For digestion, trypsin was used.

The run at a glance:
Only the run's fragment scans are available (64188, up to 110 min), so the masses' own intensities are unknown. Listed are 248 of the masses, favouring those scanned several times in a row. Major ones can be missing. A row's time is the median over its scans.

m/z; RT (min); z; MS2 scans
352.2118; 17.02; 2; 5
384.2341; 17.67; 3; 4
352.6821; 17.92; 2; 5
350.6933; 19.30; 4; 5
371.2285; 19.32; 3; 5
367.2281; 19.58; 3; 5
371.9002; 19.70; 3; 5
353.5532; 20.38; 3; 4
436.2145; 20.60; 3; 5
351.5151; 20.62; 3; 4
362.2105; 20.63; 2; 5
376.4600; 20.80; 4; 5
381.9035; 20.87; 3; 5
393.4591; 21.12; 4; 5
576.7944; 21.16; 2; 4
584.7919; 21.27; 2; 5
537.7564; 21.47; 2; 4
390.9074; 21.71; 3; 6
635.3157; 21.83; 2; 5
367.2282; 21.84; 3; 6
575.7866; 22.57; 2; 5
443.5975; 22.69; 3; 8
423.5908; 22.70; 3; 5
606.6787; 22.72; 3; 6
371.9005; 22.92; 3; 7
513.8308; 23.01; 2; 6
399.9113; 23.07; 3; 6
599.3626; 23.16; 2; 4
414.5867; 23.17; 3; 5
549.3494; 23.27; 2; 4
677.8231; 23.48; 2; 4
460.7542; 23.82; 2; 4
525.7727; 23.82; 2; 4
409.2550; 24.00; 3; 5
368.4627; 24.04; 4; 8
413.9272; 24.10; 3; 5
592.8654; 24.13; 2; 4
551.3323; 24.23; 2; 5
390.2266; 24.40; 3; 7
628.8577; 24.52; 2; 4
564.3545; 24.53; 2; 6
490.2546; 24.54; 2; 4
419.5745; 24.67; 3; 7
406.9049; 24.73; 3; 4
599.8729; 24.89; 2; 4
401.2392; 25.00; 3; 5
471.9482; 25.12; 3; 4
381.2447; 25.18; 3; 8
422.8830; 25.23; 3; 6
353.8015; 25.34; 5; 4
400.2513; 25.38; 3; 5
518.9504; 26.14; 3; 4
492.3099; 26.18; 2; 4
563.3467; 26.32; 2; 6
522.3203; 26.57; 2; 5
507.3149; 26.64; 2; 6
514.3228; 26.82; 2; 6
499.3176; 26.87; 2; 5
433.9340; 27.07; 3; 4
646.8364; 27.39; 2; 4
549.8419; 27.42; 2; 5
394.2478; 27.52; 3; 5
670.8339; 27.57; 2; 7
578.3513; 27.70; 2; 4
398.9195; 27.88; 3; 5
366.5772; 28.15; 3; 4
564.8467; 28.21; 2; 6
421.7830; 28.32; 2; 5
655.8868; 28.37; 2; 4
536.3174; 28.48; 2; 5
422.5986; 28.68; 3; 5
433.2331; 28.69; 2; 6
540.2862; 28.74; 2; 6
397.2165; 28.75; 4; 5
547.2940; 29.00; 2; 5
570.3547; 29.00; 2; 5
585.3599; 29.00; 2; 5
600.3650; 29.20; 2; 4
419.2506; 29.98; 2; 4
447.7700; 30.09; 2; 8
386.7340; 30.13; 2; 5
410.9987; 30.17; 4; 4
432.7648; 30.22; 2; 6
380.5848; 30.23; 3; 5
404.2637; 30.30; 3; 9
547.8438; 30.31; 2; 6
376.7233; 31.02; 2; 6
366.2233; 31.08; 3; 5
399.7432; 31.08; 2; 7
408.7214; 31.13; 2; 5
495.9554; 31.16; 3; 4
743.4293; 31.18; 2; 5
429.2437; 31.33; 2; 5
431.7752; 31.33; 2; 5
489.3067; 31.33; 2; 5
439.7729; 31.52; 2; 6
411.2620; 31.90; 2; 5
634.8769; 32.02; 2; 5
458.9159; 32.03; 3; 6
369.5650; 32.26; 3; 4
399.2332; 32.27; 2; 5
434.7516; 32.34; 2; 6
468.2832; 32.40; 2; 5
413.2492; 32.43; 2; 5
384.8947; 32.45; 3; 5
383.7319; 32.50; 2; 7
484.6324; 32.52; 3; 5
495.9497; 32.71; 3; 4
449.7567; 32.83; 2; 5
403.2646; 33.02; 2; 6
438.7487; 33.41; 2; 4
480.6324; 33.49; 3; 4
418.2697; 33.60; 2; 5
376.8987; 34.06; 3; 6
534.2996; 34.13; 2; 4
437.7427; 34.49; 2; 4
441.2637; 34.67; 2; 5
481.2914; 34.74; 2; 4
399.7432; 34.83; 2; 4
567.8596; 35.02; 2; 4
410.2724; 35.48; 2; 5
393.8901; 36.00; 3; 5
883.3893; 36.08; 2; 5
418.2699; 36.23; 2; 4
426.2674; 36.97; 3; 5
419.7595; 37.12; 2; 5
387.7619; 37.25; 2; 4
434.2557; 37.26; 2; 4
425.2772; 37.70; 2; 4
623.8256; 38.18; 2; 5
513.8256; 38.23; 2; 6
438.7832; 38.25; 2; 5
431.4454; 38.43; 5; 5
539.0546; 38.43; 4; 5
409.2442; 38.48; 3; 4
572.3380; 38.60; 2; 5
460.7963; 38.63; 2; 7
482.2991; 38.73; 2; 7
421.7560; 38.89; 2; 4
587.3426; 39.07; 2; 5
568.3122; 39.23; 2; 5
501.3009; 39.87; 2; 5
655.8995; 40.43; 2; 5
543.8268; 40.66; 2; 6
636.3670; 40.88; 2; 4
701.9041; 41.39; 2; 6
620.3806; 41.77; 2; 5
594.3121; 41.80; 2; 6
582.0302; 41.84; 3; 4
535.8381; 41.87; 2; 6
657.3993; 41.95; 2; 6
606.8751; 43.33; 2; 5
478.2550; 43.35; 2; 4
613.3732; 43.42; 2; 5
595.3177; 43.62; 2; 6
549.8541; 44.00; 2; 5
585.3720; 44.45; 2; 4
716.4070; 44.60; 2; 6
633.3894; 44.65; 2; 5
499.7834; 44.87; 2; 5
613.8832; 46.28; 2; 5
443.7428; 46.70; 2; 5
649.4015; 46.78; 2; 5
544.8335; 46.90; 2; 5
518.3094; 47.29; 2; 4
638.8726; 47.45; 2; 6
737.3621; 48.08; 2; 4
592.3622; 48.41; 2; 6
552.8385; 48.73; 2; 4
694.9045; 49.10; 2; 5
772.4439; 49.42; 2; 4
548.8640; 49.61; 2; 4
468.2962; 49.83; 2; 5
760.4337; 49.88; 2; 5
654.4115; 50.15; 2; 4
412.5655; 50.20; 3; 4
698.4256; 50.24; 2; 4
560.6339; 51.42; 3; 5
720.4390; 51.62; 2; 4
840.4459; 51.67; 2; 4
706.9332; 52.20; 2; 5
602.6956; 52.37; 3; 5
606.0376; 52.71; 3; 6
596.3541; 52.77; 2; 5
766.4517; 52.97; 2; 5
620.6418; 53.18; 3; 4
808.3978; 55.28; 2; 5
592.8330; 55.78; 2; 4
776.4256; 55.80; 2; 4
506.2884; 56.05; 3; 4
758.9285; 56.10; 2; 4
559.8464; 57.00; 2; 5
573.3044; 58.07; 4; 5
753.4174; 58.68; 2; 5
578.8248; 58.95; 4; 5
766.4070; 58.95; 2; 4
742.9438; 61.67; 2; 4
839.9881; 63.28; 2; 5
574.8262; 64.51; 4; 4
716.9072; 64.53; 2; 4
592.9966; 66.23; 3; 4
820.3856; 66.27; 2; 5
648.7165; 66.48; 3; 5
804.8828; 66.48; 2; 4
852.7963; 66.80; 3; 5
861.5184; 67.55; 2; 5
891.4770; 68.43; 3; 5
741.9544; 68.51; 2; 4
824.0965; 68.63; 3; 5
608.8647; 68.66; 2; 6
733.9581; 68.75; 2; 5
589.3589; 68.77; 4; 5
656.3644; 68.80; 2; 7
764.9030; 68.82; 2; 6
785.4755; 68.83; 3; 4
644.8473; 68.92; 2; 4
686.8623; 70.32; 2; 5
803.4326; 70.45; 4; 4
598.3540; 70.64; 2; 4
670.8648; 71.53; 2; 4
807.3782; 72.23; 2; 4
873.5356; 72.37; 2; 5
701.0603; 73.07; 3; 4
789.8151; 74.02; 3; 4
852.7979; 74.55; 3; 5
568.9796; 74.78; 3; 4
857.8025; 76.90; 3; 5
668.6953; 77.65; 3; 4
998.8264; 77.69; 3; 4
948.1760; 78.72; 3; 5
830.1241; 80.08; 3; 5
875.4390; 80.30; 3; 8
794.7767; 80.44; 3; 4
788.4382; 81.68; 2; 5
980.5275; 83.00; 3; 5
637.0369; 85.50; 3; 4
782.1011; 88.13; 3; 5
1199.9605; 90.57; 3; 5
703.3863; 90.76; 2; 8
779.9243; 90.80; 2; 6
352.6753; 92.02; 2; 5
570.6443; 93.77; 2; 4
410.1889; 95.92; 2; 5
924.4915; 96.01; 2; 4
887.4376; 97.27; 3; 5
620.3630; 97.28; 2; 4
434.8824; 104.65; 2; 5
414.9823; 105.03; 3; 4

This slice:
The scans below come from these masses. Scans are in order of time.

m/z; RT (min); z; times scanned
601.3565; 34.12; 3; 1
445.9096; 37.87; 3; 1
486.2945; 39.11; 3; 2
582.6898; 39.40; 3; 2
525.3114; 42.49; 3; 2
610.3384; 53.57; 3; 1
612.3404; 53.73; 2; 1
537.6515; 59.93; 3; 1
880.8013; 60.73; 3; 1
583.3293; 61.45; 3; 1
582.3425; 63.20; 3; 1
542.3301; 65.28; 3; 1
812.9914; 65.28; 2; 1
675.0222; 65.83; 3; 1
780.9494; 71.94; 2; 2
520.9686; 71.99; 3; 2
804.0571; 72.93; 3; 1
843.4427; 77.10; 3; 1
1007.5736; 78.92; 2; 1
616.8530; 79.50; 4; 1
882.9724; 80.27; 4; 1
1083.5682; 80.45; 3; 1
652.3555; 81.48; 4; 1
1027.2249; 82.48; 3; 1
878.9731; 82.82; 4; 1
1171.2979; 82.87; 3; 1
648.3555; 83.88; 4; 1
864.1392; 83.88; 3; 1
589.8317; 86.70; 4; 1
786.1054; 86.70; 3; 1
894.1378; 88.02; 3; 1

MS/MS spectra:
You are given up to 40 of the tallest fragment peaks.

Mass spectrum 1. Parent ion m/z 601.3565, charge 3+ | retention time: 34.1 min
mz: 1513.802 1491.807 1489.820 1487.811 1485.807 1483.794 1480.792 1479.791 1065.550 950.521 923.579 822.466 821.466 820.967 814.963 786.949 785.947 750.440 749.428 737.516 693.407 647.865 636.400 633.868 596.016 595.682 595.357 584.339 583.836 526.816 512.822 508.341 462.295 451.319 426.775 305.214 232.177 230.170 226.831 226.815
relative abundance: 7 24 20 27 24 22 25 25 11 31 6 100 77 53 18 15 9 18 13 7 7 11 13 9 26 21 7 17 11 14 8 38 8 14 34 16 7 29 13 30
Peaks accounted for: y1 = 451.319 | y2 = 508.341 | y3 = 636.400 | y4 = 750.440 | y6 = 950.521 | y7 = 1065.550 | b1 = 737.516 | b2++ = 426.775 | b3 = 923.579 | b3++ = 462.295 | b4++ = 526.816 | b5++ = 583.836 | b6++ = 647.865 | precursor-H2O+++ = 595.357 | precursor-NH3+++ = 595.682 | intact tag = 305.214 | precursor-NH3+++ isotope = 596.016
Sequences that fit:
1. (tmtpro)-K(tmtpro)DAENQGK(tmtpro) (0.99)

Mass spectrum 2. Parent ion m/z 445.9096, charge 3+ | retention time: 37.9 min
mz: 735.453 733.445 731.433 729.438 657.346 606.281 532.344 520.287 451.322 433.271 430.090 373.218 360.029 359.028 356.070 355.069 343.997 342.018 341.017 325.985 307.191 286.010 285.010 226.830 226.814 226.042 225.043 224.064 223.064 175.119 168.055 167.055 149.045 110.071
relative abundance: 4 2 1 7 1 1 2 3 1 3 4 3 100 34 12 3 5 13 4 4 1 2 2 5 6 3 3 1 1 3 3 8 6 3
Peaks accounted for: y1 = 175.119 | y3 = 373.218 | y4 = 520.287 | y5 = 657.346 | imm H = 110.071
Sequences that fit:
1. (tmtpro)-VM(ox)QHFPTR (0.90)

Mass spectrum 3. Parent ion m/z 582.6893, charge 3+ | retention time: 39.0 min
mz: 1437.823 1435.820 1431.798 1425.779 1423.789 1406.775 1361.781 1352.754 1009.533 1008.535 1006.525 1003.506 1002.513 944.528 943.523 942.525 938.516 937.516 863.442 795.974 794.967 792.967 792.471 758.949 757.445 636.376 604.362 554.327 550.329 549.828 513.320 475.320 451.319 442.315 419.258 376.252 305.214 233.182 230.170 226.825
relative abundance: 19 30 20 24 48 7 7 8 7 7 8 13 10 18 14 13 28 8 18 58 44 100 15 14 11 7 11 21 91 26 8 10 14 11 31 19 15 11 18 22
Peaks accounted for: y1 = 451.319 | y2++ = 442.315 | y6++ = 636.376 | b1 = 376.252 | b2 = 475.320 | b3 = 604.362 | b6 = 863.442 | intact tag = 305.214
Sequences that fit:
1. (tmtpro)-AVESGDK(tmtpro)K(tmtpro) (0.80)
2. none of these (0.20)

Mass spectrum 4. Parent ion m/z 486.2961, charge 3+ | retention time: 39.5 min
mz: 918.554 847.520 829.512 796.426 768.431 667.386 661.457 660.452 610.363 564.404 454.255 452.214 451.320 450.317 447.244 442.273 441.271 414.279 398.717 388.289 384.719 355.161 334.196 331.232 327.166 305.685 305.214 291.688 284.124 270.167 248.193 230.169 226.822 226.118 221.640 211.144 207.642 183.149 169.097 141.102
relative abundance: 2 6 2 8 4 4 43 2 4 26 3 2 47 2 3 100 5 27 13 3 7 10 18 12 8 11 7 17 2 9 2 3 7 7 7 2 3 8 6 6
Peaks accounted for: y1 = 451.320 | y2 = 564.404 | y3 = 661.457 | y3++ = 331.232 | y5 = 847.520 | y6 = 918.554 | b1 = 442.273 | b1++ = 221.640 | b2++ = 270.167 | b3 = 610.363 | b3++ = 305.685 | b4 = 667.386 | b4++ = 334.196 | b5 = 796.426 | b5++ = 398.717 | b6++ = 447.244 | y5-H2O = 829.512 | a1 = 414.279 | a5 = 768.431 | internal-PA-CO = 141.102 | internal-PA = 169.097 | internal-PL-CO = 183.149 | internal-PL = 211.144 | internal-PAG = 226.118 | internal-GEP = 284.124 | internal-PAGE = 355.161 | internal-PAGEP = 452.214 | intact tag = 305.214
Sequences that fit:
1. (tmtpro)-HPAGEPLK(tmtpro) (0.99)

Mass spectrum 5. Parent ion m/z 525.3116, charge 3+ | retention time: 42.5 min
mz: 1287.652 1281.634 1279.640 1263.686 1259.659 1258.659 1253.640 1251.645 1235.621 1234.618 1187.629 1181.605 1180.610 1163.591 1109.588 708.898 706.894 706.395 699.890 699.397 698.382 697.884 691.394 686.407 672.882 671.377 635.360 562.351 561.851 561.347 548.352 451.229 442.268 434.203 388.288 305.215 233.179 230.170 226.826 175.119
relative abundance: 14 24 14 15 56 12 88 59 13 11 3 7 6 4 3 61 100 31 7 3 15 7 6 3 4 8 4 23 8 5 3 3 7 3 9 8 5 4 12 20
Peaks accounted for: y1 = 175.119 | y3 = 451.229 | y4++ = 442.268 | b2 = 562.351 | b3 = 691.394 | y3-NH3 = 434.203 | intact tag = 305.215
Sequences that fit:
1. (ac)-SK(tmtpro)EK(tmtpro)FER (0.90)

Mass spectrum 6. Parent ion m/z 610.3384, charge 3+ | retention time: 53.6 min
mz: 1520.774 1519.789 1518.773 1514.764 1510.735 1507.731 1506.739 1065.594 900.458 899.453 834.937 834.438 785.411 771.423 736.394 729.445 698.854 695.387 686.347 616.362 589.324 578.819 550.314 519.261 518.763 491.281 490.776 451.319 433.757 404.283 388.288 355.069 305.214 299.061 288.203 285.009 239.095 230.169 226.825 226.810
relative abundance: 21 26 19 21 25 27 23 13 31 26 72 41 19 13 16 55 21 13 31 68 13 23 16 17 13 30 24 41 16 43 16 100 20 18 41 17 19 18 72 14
Peaks accounted for: y1 = 451.319 | y3 = 695.387 | b3 = 550.314 | b4 = 736.394 | intact tag = 305.214
Sequences that fit:
1. (tmtpro)-TSGWLERDEK(tmtpro) (0.75)
2. none of these (0.25)

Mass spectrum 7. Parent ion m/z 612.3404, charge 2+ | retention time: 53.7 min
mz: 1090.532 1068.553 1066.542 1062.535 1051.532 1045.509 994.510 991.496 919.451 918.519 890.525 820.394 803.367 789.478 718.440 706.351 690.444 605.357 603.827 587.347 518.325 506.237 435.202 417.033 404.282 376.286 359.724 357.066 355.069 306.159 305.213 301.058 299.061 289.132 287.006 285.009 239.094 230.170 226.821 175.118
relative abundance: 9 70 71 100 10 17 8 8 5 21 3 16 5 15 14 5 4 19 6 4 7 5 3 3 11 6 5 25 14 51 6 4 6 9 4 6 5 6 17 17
Peaks accounted for: y1 = 175.118 | y2 = 306.159 | y3 = 435.202 | y4 = 506.237 | y6 = 706.351 | y7 = 820.394 | b1 = 404.282 | b2 = 518.325 | b3 = 605.357 | b4 = 718.440 | b5 = 789.478 | b6 = 918.519 | y2-NH3 = 289.132 | y7-NH3 = 803.367 | b3-H2O = 587.347 | a1 = 376.286 | a4 = 690.444 | a6 = 890.525 | precursor-NH3++ = 603.827 | intact tag = 305.213
Sequences that fit:
1. (tmtpro)-VNSIAEMR (0.99)

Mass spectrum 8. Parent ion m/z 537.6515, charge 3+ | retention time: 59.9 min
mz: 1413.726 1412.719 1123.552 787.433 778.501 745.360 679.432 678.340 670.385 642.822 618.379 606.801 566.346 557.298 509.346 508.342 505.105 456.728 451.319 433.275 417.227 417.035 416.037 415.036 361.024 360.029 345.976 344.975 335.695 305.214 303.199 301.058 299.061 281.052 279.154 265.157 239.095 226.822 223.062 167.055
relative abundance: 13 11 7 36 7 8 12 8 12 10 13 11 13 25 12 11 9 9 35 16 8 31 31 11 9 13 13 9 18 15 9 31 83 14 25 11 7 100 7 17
Peaks accounted for: y1 = 451.319 | y2 = 566.346 | y3 = 679.432 | y4 = 778.501 | b2 = 557.298 | b2++ = 279.154 | b3 = 670.385 | b3++ = 335.695 | b4++ = 417.227 | intact tag = 305.214
Sequences that fit:
1. (tmtpro)-N(deam)HLYVIDK(tmtpro) (0.98)

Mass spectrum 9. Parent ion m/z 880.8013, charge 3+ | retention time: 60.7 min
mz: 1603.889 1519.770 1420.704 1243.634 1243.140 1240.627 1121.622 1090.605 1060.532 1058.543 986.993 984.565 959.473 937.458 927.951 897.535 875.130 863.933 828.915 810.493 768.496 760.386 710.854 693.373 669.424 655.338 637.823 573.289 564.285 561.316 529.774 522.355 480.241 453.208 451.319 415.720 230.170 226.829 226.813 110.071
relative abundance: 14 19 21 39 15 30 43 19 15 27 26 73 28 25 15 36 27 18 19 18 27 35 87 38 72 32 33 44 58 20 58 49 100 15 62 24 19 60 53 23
Peaks accounted for: y1 = 451.319 | y2 = 522.355 | y3 = 669.424 | y4 = 768.496 | y5 = 897.535 | y6 = 984.565 | y7 = 1121.622 | y7++ = 561.316 | b4 = 693.373 | b5++ = 415.720 | b6 = 959.473 | b6++ = 480.241 | b7 = 1058.543 | b7++ = 529.774 | b8++ = 573.289 | b10 = 1420.704 | b10++ = 710.854 | b11 = 1519.770 | b11++ = 760.386 | b12++ = 828.915 | b8-H2O++ = 564.285 | b9-H2O++ = 637.823 | b14-H2O++ = 927.951 | precursor-NH3+++ = 875.130 | internal-HEVS = 453.208 | imm H = 110.071
Sequences that fit:
1. (tmtpro)-TTGEHEVSFQVHSEVFAK(tmtpro) (0.99)

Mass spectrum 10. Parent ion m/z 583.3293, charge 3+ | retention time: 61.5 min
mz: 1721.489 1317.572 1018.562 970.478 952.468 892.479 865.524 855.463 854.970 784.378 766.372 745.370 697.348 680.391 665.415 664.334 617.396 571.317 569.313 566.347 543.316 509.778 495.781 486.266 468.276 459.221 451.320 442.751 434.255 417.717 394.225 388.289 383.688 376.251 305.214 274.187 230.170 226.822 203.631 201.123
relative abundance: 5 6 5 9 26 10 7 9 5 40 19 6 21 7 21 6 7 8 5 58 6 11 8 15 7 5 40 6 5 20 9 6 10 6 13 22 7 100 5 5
Peaks accounted for: y1 = 451.320 | y2 = 566.347 | y3 = 665.415 | y5 = 865.524 | b1 = 468.276 | b3 = 697.348 | b4 = 784.378 | b6 = 970.478 | b4-H2O = 766.372 | b6-H2O = 952.468 | internal-SL = 201.123 | intact tag = 305.214
Sequences that fit:
1. (tmtpro)-YDNSVSLVDK(tmtpro) (0.99)

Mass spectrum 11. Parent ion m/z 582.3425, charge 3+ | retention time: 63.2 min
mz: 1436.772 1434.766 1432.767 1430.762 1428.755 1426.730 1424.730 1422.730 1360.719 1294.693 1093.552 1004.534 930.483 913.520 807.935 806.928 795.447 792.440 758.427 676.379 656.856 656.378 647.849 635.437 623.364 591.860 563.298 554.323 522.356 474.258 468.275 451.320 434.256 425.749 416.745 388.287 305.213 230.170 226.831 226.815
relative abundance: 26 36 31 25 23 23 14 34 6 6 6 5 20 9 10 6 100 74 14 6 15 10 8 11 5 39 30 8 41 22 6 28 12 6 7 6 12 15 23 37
Peaks accounted for: y1 = 451.320 | y2 = 522.356 | y3 = 635.437 | y5 = 913.520 | y7++ = 591.860 | y8++ = 656.378 | b1 = 434.256 | b2 = 563.298 | b3 = 676.379 | b4++ = 416.745 | b5++ = 474.258 | b8 = 1294.693 | b8++ = 647.849 | b5-NH3 = 930.483 | b6-NH3 = 1093.552 | intact tag = 305.213
Sequences that fit:
1. (tmtpro)-EELRDYLAK(tmtpro) (0.99)

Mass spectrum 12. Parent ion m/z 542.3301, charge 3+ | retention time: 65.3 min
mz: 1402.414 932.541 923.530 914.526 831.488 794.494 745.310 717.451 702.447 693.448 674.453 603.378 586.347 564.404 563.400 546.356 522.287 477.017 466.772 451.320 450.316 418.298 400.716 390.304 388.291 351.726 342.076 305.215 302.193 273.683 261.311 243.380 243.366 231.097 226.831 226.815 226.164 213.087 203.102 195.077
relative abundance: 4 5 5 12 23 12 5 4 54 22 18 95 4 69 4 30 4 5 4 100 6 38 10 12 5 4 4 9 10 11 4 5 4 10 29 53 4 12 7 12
Peaks accounted for: y1 = 451.320 | y1++ = 226.164 | y2 = 564.404 | y3 = 693.448 | y4 = 794.494 | y5 = 923.530 | b1 = 418.298 | b2 = 546.356 | b3 = 603.378 | b4 = 702.447 | b5 = 831.488 | b6 = 932.541 | b3-NH3 = 586.347 | b6-H2O = 914.526 | a1 = 390.304 | a4 = 674.453 | internal-ET-CO = 203.102 | internal-ET-H2O = 213.087 | internal-ET = 231.097 | intact tag = 305.215
Sequences that fit:
1. (tmtpro)-IQGVETELK(tmtpro) (0.99)

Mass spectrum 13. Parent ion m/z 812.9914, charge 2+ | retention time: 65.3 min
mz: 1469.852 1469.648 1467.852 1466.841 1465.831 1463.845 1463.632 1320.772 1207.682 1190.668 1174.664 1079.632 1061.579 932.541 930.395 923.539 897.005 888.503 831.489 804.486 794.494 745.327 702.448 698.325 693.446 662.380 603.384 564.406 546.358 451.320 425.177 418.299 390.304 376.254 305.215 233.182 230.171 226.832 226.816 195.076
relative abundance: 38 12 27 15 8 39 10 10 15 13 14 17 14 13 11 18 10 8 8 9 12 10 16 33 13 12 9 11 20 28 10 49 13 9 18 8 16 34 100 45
The same neutral mass as scan 12, in a different charge state and at about the same time. Recurring here: scan 12's b4, b5, b6, y1, y2, y3, y4 and y5.
Peaks accounted for: y1 = 451.320 | y2 = 564.406 | y3 = 693.446 | y4 = 794.494 | y5 = 923.539 | y7 = 1079.632 | y8 = 1207.682 | b1 = 418.299 | b2 = 546.358 | b3 = 603.384 | b4 = 702.448 | b5 = 831.489 | b6 = 932.541 | b7 = 1061.579 | b8 = 1174.664 | y8-NH3 = 1190.668 | a1 = 390.304 | precursor-NH3++ = 804.486 | intact tag = 305.215
Sequences that fit:
1. (tmtpro)-IQGVETELK(tmtpro) (0.99)

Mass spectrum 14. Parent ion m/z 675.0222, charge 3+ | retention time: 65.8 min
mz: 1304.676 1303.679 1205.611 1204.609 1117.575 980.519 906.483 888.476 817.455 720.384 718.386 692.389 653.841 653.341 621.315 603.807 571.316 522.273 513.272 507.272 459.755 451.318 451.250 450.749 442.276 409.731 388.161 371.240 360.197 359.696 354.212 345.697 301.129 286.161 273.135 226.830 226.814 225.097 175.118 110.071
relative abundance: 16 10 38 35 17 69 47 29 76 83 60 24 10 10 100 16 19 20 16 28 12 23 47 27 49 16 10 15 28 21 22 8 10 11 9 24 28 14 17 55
Peaks accounted for: y1 = 175.118 | y3 = 371.240 | y4 = 442.276 | y5 = 571.316 | y5++ = 286.161 | y6 = 718.386 | y6++ = 359.696 | y7 = 817.455 | y8 = 980.519 | y9 = 1117.575 | y10 = 1204.609 | y11 = 1303.679 | b2 = 507.272 | b3 = 621.315 | b4 = 720.384 | b6 = 906.483 | b7++ = 522.273 | b8++ = 603.807 | b9++ = 653.341 | y3-NH3 = 354.212 | b6-H2O = 888.476 | b7-H2O++ = 513.272 | a4 = 692.389 | internal-SH = 225.097 | internal-HY-CO = 273.135 | internal-HY = 301.129 | internal-SHY = 388.161 | imm H = 110.071 | b9++ isotope = 653.841 | y10 isotope = 1205.611
Sequences that fit:
1. (tmtpro)-SDNVVSHYVFEAPVR (0.99)

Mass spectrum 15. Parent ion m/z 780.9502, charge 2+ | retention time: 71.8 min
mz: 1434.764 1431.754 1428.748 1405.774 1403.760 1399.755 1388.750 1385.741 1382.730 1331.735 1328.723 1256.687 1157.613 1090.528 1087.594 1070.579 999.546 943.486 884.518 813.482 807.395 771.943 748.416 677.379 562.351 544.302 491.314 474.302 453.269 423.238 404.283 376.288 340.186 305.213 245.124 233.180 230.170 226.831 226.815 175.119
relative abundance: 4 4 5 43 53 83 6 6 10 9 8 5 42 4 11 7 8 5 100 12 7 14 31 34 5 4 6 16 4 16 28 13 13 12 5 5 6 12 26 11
Peaks accounted for: y1 = 175.119 | y4 = 474.302 | y7 = 813.482 | y8 = 884.518 | y9 = 999.546 | y10 = 1070.579 | y11 = 1157.613 | b1 = 404.283 | b2 = 491.314 | b3 = 562.351 | b4 = 677.379 | b5 = 748.416 | b8 = 1087.594 | y2-NH3 = 245.124 | a1 = 376.288 | precursor-H2O++ = 771.943 | internal-PLE = 340.186 | internal-PLEL = 453.269 | intact tag = 305.213
Sequences that fit:
1. (tmtpro)-VSADAPLELVSR (0.99)

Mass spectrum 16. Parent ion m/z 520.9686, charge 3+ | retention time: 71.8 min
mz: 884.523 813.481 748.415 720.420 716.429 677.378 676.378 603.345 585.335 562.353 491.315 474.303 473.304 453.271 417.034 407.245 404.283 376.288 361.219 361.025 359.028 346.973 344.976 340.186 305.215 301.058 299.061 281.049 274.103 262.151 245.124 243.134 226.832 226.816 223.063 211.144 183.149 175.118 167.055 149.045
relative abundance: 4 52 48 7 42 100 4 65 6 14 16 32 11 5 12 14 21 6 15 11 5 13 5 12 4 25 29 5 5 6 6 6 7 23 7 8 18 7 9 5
Same neutral mass as scan 15, at another charge and at about the same time. Shared peaks include that scan's b2, b3, b4, b5, y1, y4, y7 and y8.
Peaks accounted for: y1 = 175.118 | y2 = 262.151 | y3 = 361.219 | y4 = 474.303 | y5 = 603.345 | y6 = 716.429 | y7 = 813.481 | y7++ = 407.245 | y8 = 884.523 | b1 = 404.283 | b2 = 491.315 | b3 = 562.353 | b4 = 677.378 | b5 = 748.415 | y2-NH3 = 245.124 | y5-H2O = 585.335 | b2-H2O = 473.304 | a1 = 376.288 | a5 = 720.420 | internal-PL-CO = 183.149 | internal-PL = 211.144 | internal-LE = 243.134 | internal-SAD = 274.103 | internal-PLE = 340.186 | internal-PLEL = 453.271 | intact tag = 305.215
Sequences that fit:
1. (tmtpro)-VSADAPLELVSR (0.99)

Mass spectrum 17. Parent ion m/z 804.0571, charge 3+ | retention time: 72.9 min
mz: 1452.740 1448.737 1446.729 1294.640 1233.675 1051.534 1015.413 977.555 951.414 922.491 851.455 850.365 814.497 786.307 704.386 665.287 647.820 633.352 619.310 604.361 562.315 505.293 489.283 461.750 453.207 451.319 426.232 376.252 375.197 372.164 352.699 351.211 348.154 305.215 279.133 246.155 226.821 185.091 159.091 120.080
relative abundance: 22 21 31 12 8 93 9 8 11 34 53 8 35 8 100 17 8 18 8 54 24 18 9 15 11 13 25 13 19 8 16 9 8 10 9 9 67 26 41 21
Peaks accounted for: y3 = 453.207 | y6 = 786.307 | y8 = 1015.413 | b1 = 376.252 | b2 = 505.293 | b3 = 604.361 | b5 = 814.497 | b6 = 977.555 | y7-CH4SO = 850.365 | y8-CH4SO = 951.414 | intact tag = 305.215
Sequences that fit:
1. (tmtpro)-AEVPLYASM(ox)LTQAM(ox)DYDR (0.90)

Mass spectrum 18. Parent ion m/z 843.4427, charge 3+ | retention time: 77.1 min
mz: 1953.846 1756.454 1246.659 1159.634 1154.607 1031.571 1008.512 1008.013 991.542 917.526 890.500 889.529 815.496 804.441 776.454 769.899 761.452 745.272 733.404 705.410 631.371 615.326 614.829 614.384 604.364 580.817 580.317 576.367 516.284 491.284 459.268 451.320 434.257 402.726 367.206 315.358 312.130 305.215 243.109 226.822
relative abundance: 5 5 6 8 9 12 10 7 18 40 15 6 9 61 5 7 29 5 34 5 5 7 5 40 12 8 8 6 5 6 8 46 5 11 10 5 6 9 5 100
Peaks accounted for: y1 = 451.320 | y2 = 614.384 | y3 = 761.452 | y4 = 890.500 | y5 = 991.542 | y6 = 1154.607 | b1 = 434.257 | b3 = 604.364 | b4 = 733.404 | b5 = 804.441 | b6 = 917.526 | b7 = 1031.571 | b8 = 1159.634 | b9 = 1246.659 | a3 = 576.367 | a4 = 705.410 | a6 = 889.529 | internal-NQ = 243.109 | intact tag = 305.215
Sequences that fit:
1. (tmtpro)-EGLEALNQSQYTEFYK(tmtpro) (0.99)

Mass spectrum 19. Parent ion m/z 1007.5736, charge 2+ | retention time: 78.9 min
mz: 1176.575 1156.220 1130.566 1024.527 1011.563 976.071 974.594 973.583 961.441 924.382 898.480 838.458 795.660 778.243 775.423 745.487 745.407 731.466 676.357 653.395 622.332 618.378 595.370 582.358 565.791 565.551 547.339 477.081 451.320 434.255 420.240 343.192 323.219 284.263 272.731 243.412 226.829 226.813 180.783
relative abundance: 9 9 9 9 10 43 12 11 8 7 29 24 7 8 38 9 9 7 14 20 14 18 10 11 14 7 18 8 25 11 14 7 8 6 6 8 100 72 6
Peaks accounted for: y1 = 451.320 | y3 = 595.370 | b1 = 434.255 | b2 = 547.339 | b3 = 618.378 | b4 = 731.466 | b6 = 973.583 | y7-NH3 = 1024.527 | b6 isotope = 974.594
Sequences that fit:
1. (tmtpro)-ELALLEGM(ox)EISGK(tmtpro) (0.99)

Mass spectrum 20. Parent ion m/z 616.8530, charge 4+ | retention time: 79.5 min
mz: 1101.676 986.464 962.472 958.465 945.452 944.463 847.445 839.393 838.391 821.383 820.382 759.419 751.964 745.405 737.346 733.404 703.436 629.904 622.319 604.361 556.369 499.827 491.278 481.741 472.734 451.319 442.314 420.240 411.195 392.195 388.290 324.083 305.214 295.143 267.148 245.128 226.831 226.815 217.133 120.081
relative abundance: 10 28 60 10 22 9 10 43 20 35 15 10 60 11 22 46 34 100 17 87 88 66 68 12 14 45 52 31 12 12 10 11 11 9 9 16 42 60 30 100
Peaks accounted for: y1 = 451.319 | y2++ = 442.314 | y3++ = 499.827 | y4++ = 556.369 | y5++ = 629.904 | y6++ = 703.436 | y7++ = 751.964 | b1 = 420.240 | b2 = 491.278 | b3 = 604.361 | b4 = 733.404 | b5 = 847.445 | b6 = 962.472 | b6-H2O = 944.463 | b6-NH3 = 945.452 | internal-PF-CO = 217.133 | internal-PF = 245.128 | internal-FF-CO = 267.148 | internal-FF = 295.143 | internal-PFF = 392.195 | imm F = 120.081 | intact tag = 305.214
Sequences that fit:
1. (tmtpro)-DALENDPFFLDK(tmtpro)K(tmtpro) (0.99)

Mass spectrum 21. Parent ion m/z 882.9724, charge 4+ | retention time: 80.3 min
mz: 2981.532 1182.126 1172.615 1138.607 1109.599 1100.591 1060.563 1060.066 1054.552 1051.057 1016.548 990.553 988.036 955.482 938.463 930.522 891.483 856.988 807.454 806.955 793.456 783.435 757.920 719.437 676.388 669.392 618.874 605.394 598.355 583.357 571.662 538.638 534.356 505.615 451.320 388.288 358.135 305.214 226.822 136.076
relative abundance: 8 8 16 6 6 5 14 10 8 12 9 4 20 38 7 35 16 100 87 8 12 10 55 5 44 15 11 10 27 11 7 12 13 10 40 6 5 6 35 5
Peaks accounted for: y1 = 451.320 | y2 = 598.355 | y3 = 669.392 | y4 = 783.435 | y6 = 955.482 | y7 = 1054.552 | b5++ = 583.357 | b6++ = 618.874 | b7++ = 676.388 | b8++ = 757.920 | b9++ = 807.454 | b10++ = 856.988 | b11++ = 930.522 | b12++ = 988.036 | b13++ = 1016.548 | b14++ = 1060.066 | b15++ = 1109.599 | y2-CH4SO = 534.356 | y3-CH4SO = 605.394 | y4-CH4SO = 719.437 | y6-CH4SO = 891.483 | y6-NH3 = 938.463 | y7-CH4SO = 990.553 | b14-H2O++ = 1051.057 | b15-H2O++ = 1100.591 | b17-H2O++ = 1172.615 | internal-GDNA = 358.135 | imm Y = 136.076 | intact tag = 305.214 | b14++ isotope = 1060.563
Sequences that fit:
1. (tmtpro)-AVEEK(tmtpro)ADYVVFN(deam)GSVGSLVGDNAM(ox)K(tmtpro) (0.98)

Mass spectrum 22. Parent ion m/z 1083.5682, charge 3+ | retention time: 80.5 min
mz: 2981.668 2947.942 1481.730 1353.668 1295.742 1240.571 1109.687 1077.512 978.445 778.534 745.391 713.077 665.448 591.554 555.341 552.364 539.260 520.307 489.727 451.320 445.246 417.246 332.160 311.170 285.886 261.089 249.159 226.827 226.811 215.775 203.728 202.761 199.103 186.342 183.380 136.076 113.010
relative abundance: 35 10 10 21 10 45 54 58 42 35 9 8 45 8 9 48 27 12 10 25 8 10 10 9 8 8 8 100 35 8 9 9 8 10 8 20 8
Peaks accounted for: y1 = 451.320 | y2 = 552.364 | y3 = 665.448 | y4 = 778.534 | y7 = 1109.687 | y7++ = 555.341 | y9 = 1295.742 | b3 = 520.307 | b8 = 978.445 | b9 = 1077.512 | b10 = 1240.571 | b11 = 1353.668 | b12 = 1481.730 | internal-PAY = 332.160 | internal-PAYI = 445.246 | imm Y = 136.076
Sequences that fit:
1. (tmtpro)-GTGGGNDDVYIQSIGNTGEPAYILTK(tmtpro) (0.90)

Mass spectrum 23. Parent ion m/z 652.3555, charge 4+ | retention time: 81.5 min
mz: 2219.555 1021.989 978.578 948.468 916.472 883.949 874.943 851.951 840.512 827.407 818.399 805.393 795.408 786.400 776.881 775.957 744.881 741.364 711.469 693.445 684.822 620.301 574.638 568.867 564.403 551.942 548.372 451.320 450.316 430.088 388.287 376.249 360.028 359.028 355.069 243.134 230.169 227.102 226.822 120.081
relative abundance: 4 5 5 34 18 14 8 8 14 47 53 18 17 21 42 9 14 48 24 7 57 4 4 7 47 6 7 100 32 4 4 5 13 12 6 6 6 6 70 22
Peaks accounted for: y1 = 451.320 | y2 = 564.403 | y3 = 711.469 | y4 = 840.512 | b1 = 376.249 | b9++ = 620.301 | b10++ = 684.822 | b11++ = 741.364 | b12++ = 776.881 | b13++ = 827.407 | b14++ = 883.949 | b15++ = 948.468 | b13-H2O++ = 818.399 | b14-H2O++ = 874.943 | internal-EL = 243.134 | imm F = 120.081
Sequences that fit:
1. (tmtpro)-ASTM(ox)GDREAELATLEFLK(tmtpro) (0.99)

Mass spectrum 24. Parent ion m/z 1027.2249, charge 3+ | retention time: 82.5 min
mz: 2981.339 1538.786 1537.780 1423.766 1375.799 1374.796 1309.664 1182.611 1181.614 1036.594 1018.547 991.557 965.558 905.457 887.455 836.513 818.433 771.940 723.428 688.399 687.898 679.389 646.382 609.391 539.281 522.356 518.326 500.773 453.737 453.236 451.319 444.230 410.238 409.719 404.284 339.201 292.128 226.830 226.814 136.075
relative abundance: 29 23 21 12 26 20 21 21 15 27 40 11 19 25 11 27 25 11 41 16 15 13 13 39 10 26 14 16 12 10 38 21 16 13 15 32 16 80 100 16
Peaks accounted for: y1 = 451.319 | y2 = 522.356 | y3 = 609.391 | y4 = 723.428 | y5 = 836.513 | y6 = 965.558 | y7 = 1036.594 | y10 = 1374.796 | y10++ = 687.898 | y12++ = 771.940 | b1 = 404.284 | b2 = 518.326 | b3 = 646.382 | b5 = 818.433 | b6 = 905.457 | b7 = 1018.547 | b8 = 1181.614 | b9 = 1309.664 | b11 = 1537.780 | y10-NH3++ = 679.389 | b6-H2O = 887.455 | internal-YQ = 292.128 | internal-PLQ = 339.201 | internal-APLQ = 410.238 | internal-PLQAE = 539.281 | imm Y = 136.075 | y10++ isotope = 688.399 | y10 isotope = 1375.799 | b11 isotope = 1538.786
Sequences that fit:
1. (tmtpro)-VNQGDSLYQIDPAPLQAELNSAK(tmtpro) (0.99)

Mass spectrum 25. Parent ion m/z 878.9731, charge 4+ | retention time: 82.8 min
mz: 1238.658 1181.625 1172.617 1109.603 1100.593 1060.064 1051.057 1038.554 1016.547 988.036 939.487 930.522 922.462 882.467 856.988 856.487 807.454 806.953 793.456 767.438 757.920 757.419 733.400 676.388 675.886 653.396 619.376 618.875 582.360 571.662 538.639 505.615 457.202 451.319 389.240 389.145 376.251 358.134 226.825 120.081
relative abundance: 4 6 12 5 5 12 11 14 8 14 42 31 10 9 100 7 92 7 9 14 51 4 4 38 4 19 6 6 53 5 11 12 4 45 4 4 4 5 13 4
Relative to scan 21, the neutral mass is about 16.00 Da lighter. Shared peaks include that scan's b9++, b10++, b11++, b12++, b13++, b14++, b15++ and y1. Shifted by that mass: that scan's y2 to 582.360, y3 to 653.396, y4 to 767.438, y6 to 939.487, y7 to 1038.554.
Peaks accounted for: y1 = 451.319 | y2 = 582.360 | y3 = 653.396 | y4 = 767.438 | y5 = 882.467 | y6 = 939.487 | y7 = 1038.554 | b1 = 376.251 | b4 = 733.400 | b6++ = 618.875 | b7++ = 676.388 | b8++ = 757.920 | b9++ = 807.454 | b10++ = 856.988 | b11++ = 930.522 | b12++ = 988.036 | b13++ = 1016.547 | b14++ = 1060.064 | b15++ = 1109.603 | b17++ = 1181.625 | y6-NH3 = 922.462 | b14-H2O++ = 1051.057 | b15-H2O++ = 1100.593 | b17-H2O++ = 1172.617 | internal-GDNA = 358.134 | internal-K(tmtpro)AD = 619.376 | imm F = 120.081
Sequences that fit:
1. (tmtpro)-AVEEK(tmtpro)ADYVVFN(deam)GSVGSLVGDNAMK(tmtpro) (0.98)

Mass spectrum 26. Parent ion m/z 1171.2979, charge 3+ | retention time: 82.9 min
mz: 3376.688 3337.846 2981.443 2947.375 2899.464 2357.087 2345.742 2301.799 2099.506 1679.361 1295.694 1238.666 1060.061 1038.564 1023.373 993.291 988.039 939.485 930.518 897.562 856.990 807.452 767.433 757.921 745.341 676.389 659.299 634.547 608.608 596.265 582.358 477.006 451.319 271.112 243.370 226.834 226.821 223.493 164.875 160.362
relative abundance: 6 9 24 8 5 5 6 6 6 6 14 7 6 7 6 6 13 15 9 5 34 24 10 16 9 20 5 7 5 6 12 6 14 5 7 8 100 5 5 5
Against scan 25, this peptide measures about 0.99 Da lighter. Recurring here: scan 25's b9++, b10++, b11++, y1, y2, y4, y6 and y7.
Peaks accounted for: y1 = 451.319 | y2 = 582.358 | y4 = 767.433 | y6 = 939.485 | y7 = 1038.564 | y9 = 1238.666 | y10 = 1295.694 | b7++ = 676.389 | b8++ = 757.921 | b9++ = 807.452 | b10++ = 856.990 | b11++ = 930.518
Sequences that fit:
1. (tmtpro)-AVEEK(tmtpro)ADYVVFNGSVGSLVGDNAMK(tmtpro) (0.99)

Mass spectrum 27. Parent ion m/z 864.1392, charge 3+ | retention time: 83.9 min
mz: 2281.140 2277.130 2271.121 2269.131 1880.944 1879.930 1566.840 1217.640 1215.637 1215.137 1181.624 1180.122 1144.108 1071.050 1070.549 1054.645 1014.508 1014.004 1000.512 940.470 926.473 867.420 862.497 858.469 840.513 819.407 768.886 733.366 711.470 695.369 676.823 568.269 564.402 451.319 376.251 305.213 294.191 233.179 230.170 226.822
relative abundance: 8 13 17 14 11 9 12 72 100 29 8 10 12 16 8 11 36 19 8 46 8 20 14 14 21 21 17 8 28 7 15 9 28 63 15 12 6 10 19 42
Compared with scan 23, the neutral mass is about 16.00 Da lighter. Recurring here: that scan's b1, y1, y2, y3 and y4. Moved by the same mass, divided by the ion's charge: scan 23's b10++ to 676.823, b11++ to 733.366, b12++ to 768.886, b13++ to 819.407, b15++ to 940.470.
Peaks accounted for: y1 = 451.319 | y2 = 564.402 | y3 = 711.470 | y4 = 840.513 | y6 = 1054.645 | y12++ = 862.497 | b1 = 376.251 | b4 = 695.369 | b6 = 867.420 | b10++ = 676.823 | b11++ = 733.366 | b12++ = 768.886 | b13++ = 819.407 | b15 = 1879.930 | b15++ = 940.470 | b16++ = 1014.004 | b17++ = 1070.549 | b8-NH3++ = 568.269 | precursor-NH3+++ = 858.469 | intact tag = 305.213 | b16++ isotope = 1014.508 | b17++ isotope = 1071.050 | b15 isotope = 1880.944
Sequences that fit:
1. (tmtpro)-ASTMGDREAELATLEFLK(tmtpro) (0.99)

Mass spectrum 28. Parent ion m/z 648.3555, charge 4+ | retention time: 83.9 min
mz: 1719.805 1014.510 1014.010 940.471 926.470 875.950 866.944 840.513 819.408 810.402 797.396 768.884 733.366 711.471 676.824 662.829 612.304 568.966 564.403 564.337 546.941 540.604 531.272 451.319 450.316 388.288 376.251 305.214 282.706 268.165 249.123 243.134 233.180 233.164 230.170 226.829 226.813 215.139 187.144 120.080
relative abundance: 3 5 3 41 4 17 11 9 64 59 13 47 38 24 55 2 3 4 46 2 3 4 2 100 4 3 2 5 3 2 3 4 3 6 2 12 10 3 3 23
The same neutral mass as scan 27, in a different charge state and at about the same time. Recurring here: that scan's b12++, b13++, b15++, b16++, y1, y2, y3 and y4.
Peaks accounted for: y1 = 451.319 | y2 = 564.403 | y2++ = 282.706 | y3 = 711.471 | y4 = 840.513 | b1 = 376.251 | b9++ = 612.304 | b10++ = 676.824 | b11++ = 733.366 | b12++ = 768.884 | b13++ = 819.408 | b14++ = 875.950 | b15++ = 940.471 | b16++ = 1014.010 | b13-H2O++ = 810.402 | b14-H2O++ = 866.944 | internal-TL-CO = 187.144 | internal-TL = 215.139 | internal-EL = 243.134 | imm F = 120.080 | intact tag = 305.214 | b16++ isotope = 1014.510
Sequences that fit:
1. (tmtpro)-ASTMGDREAELATLEFLK(tmtpro) (0.99)

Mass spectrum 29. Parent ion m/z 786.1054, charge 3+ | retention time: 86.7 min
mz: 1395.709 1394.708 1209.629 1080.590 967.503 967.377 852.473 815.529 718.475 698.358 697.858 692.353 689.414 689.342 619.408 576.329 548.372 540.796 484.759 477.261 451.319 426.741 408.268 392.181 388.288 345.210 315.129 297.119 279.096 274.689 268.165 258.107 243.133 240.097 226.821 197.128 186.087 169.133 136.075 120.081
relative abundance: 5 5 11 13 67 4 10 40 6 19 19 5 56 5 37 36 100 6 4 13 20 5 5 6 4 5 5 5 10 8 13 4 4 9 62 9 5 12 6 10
Peaks accounted for: y1 = 451.319 | y2 = 548.372 | y2++ = 274.689 | y3 = 619.408 | y4 = 718.475 | y5 = 815.529 | y5++ = 408.268 | b2 = 477.261 | b3 = 576.329 | b4 = 689.414 | b5 = 852.473 | b6 = 967.503 | b7 = 1080.590 | b8 = 1209.629 | b10 = 1394.708 | internal-PV-CO = 169.133 | internal-QG = 186.087 | internal-PV = 197.128 | internal-EQ-H2O = 240.097 | internal-IE = 243.133 | internal-EQ = 258.107 | internal-PVA = 268.165 | internal-YD = 279.096 | internal-EQG-H2O = 297.119 | internal-EQG = 315.129 | internal-IYD = 392.181 | imm F = 120.081 | imm Y = 136.075 | b10 isotope = 1395.709
Sequences that fit:
1. (tmtpro)-GDVIYDIEQGFPVAPK(tmtpro) (0.99)

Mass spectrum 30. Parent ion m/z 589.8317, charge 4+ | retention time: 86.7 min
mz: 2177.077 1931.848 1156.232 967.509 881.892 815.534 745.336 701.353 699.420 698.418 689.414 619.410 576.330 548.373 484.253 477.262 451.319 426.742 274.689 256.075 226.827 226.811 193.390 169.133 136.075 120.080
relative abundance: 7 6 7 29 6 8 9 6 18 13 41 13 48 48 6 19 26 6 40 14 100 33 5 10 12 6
The same neutral mass as scan 29, in a different charge state and at about the same time. Recurring here: that scan's b3, b4, b6, y1, y2, y2++, y3 and y5.
Peaks accounted for: y1 = 451.319 | y2 = 548.373 | y2++ = 274.689 | y3 = 619.410 | y5 = 815.534 | b2 = 477.262 | b3 = 576.330 | b4 = 689.414 | b6 = 967.509 | imm F = 120.080 | imm Y = 136.075
Sequences that fit:
1. (tmtpro)-GDVIYDIEQGFPVAPK(tmtpro) (0.99)

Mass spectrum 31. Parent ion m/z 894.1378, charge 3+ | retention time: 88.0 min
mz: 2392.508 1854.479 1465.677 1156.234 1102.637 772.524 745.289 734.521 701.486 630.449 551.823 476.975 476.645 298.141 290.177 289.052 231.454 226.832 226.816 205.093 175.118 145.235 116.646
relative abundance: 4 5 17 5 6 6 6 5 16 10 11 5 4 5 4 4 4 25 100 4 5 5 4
Peaks accounted for: y1 = 175.118 | y13 = 1465.677 | b3 = 630.449 | b4 = 701.486 | b5 = 772.524 | b8 = 1102.637 | internal-PEA = 298.141
Sequences that fit:
1. (tmtpro)-LLVAASNELPEADSSLEALYDR (0.90)

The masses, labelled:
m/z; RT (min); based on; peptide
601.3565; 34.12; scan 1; (tmtpro)-K(tmtpro)DAENQGK(tmtpro)
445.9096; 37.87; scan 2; (tmtpro)-VM(ox)QHFPTR
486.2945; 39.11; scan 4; (tmtpro)-HPAGEPLK(tmtpro)
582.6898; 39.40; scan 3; (tmtpro)-AVESGDK(tmtpro)K(tmtpro) (uncertain)
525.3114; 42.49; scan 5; (ac)-SK(tmtpro)EK(tmtpro)FER
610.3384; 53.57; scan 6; (tmtpro)-TSGWLERDEK(tmtpro) (uncertain)
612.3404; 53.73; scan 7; (tmtpro)-VNSIAEMR
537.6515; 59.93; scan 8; (tmtpro)-N(deam)HLYVIDK(tmtpro)
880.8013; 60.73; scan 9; (tmtpro)-TTGEHEVSFQVHSEVFAK(tmtpro)
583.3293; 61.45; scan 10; (tmtpro)-YDNSVSLVDK(tmtpro)
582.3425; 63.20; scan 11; (tmtpro)-EELRDYLAK(tmtpro)
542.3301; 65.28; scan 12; (tmtpro)-IQGVETELK(tmtpro)
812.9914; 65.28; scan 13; (tmtpro)-IQGVETELK(tmtpro)
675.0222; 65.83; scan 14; (tmtpro)-SDNVVSHYVFEAPVR
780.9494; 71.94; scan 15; (tmtpro)-VSADAPLELVSR
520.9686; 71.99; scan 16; (tmtpro)-VSADAPLELVSR
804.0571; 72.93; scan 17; (tmtpro)-AEVPLYASM(ox)LTQAM(ox)DYDR
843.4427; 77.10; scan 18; (tmtpro)-EGLEALNQSQYTEFYK(tmtpro)
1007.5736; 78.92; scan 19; (tmtpro)-ELALLEGM(ox)EISGK(tmtpro)
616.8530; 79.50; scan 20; (tmtpro)-DALENDPFFLDK(tmtpro)K(tmtpro)
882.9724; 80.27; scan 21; (tmtpro)-AVEEK(tmtpro)ADYVVFN(deam)GSVGSLVGDNAM(ox)K(tmtpro)
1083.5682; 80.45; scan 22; (tmtpro)-GTGGGNDDVYIQSIGNTGEPAYILTK(tmtpro)
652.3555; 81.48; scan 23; (tmtpro)-ASTM(ox)GDREAELATLEFLK(tmtpro)
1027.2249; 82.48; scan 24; (tmtpro)-VNQGDSLYQIDPAPLQAELNSAK(tmtpro)
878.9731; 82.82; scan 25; (tmtpro)-AVEEK(tmtpro)ADYVVFN(deam)GSVGSLVGDNAMK(tmtpro)
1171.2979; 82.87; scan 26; (tmtpro)-AVEEK(tmtpro)ADYVVFNGSVGSLVGDNAMK(tmtpro)
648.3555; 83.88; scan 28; (tmtpro)-ASTMGDREAELATLEFLK(tmtpro)
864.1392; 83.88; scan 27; (tmtpro)-ASTMGDREAELATLEFLK(tmtpro)
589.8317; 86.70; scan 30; (tmtpro)-GDVIYDIEQGFPVAPK(tmtpro)
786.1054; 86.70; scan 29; (tmtpro)-GDVIYDIEQGFPVAPK(tmtpro)
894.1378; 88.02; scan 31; (tmtpro)-LLVAASNELPEADSSLEALYDR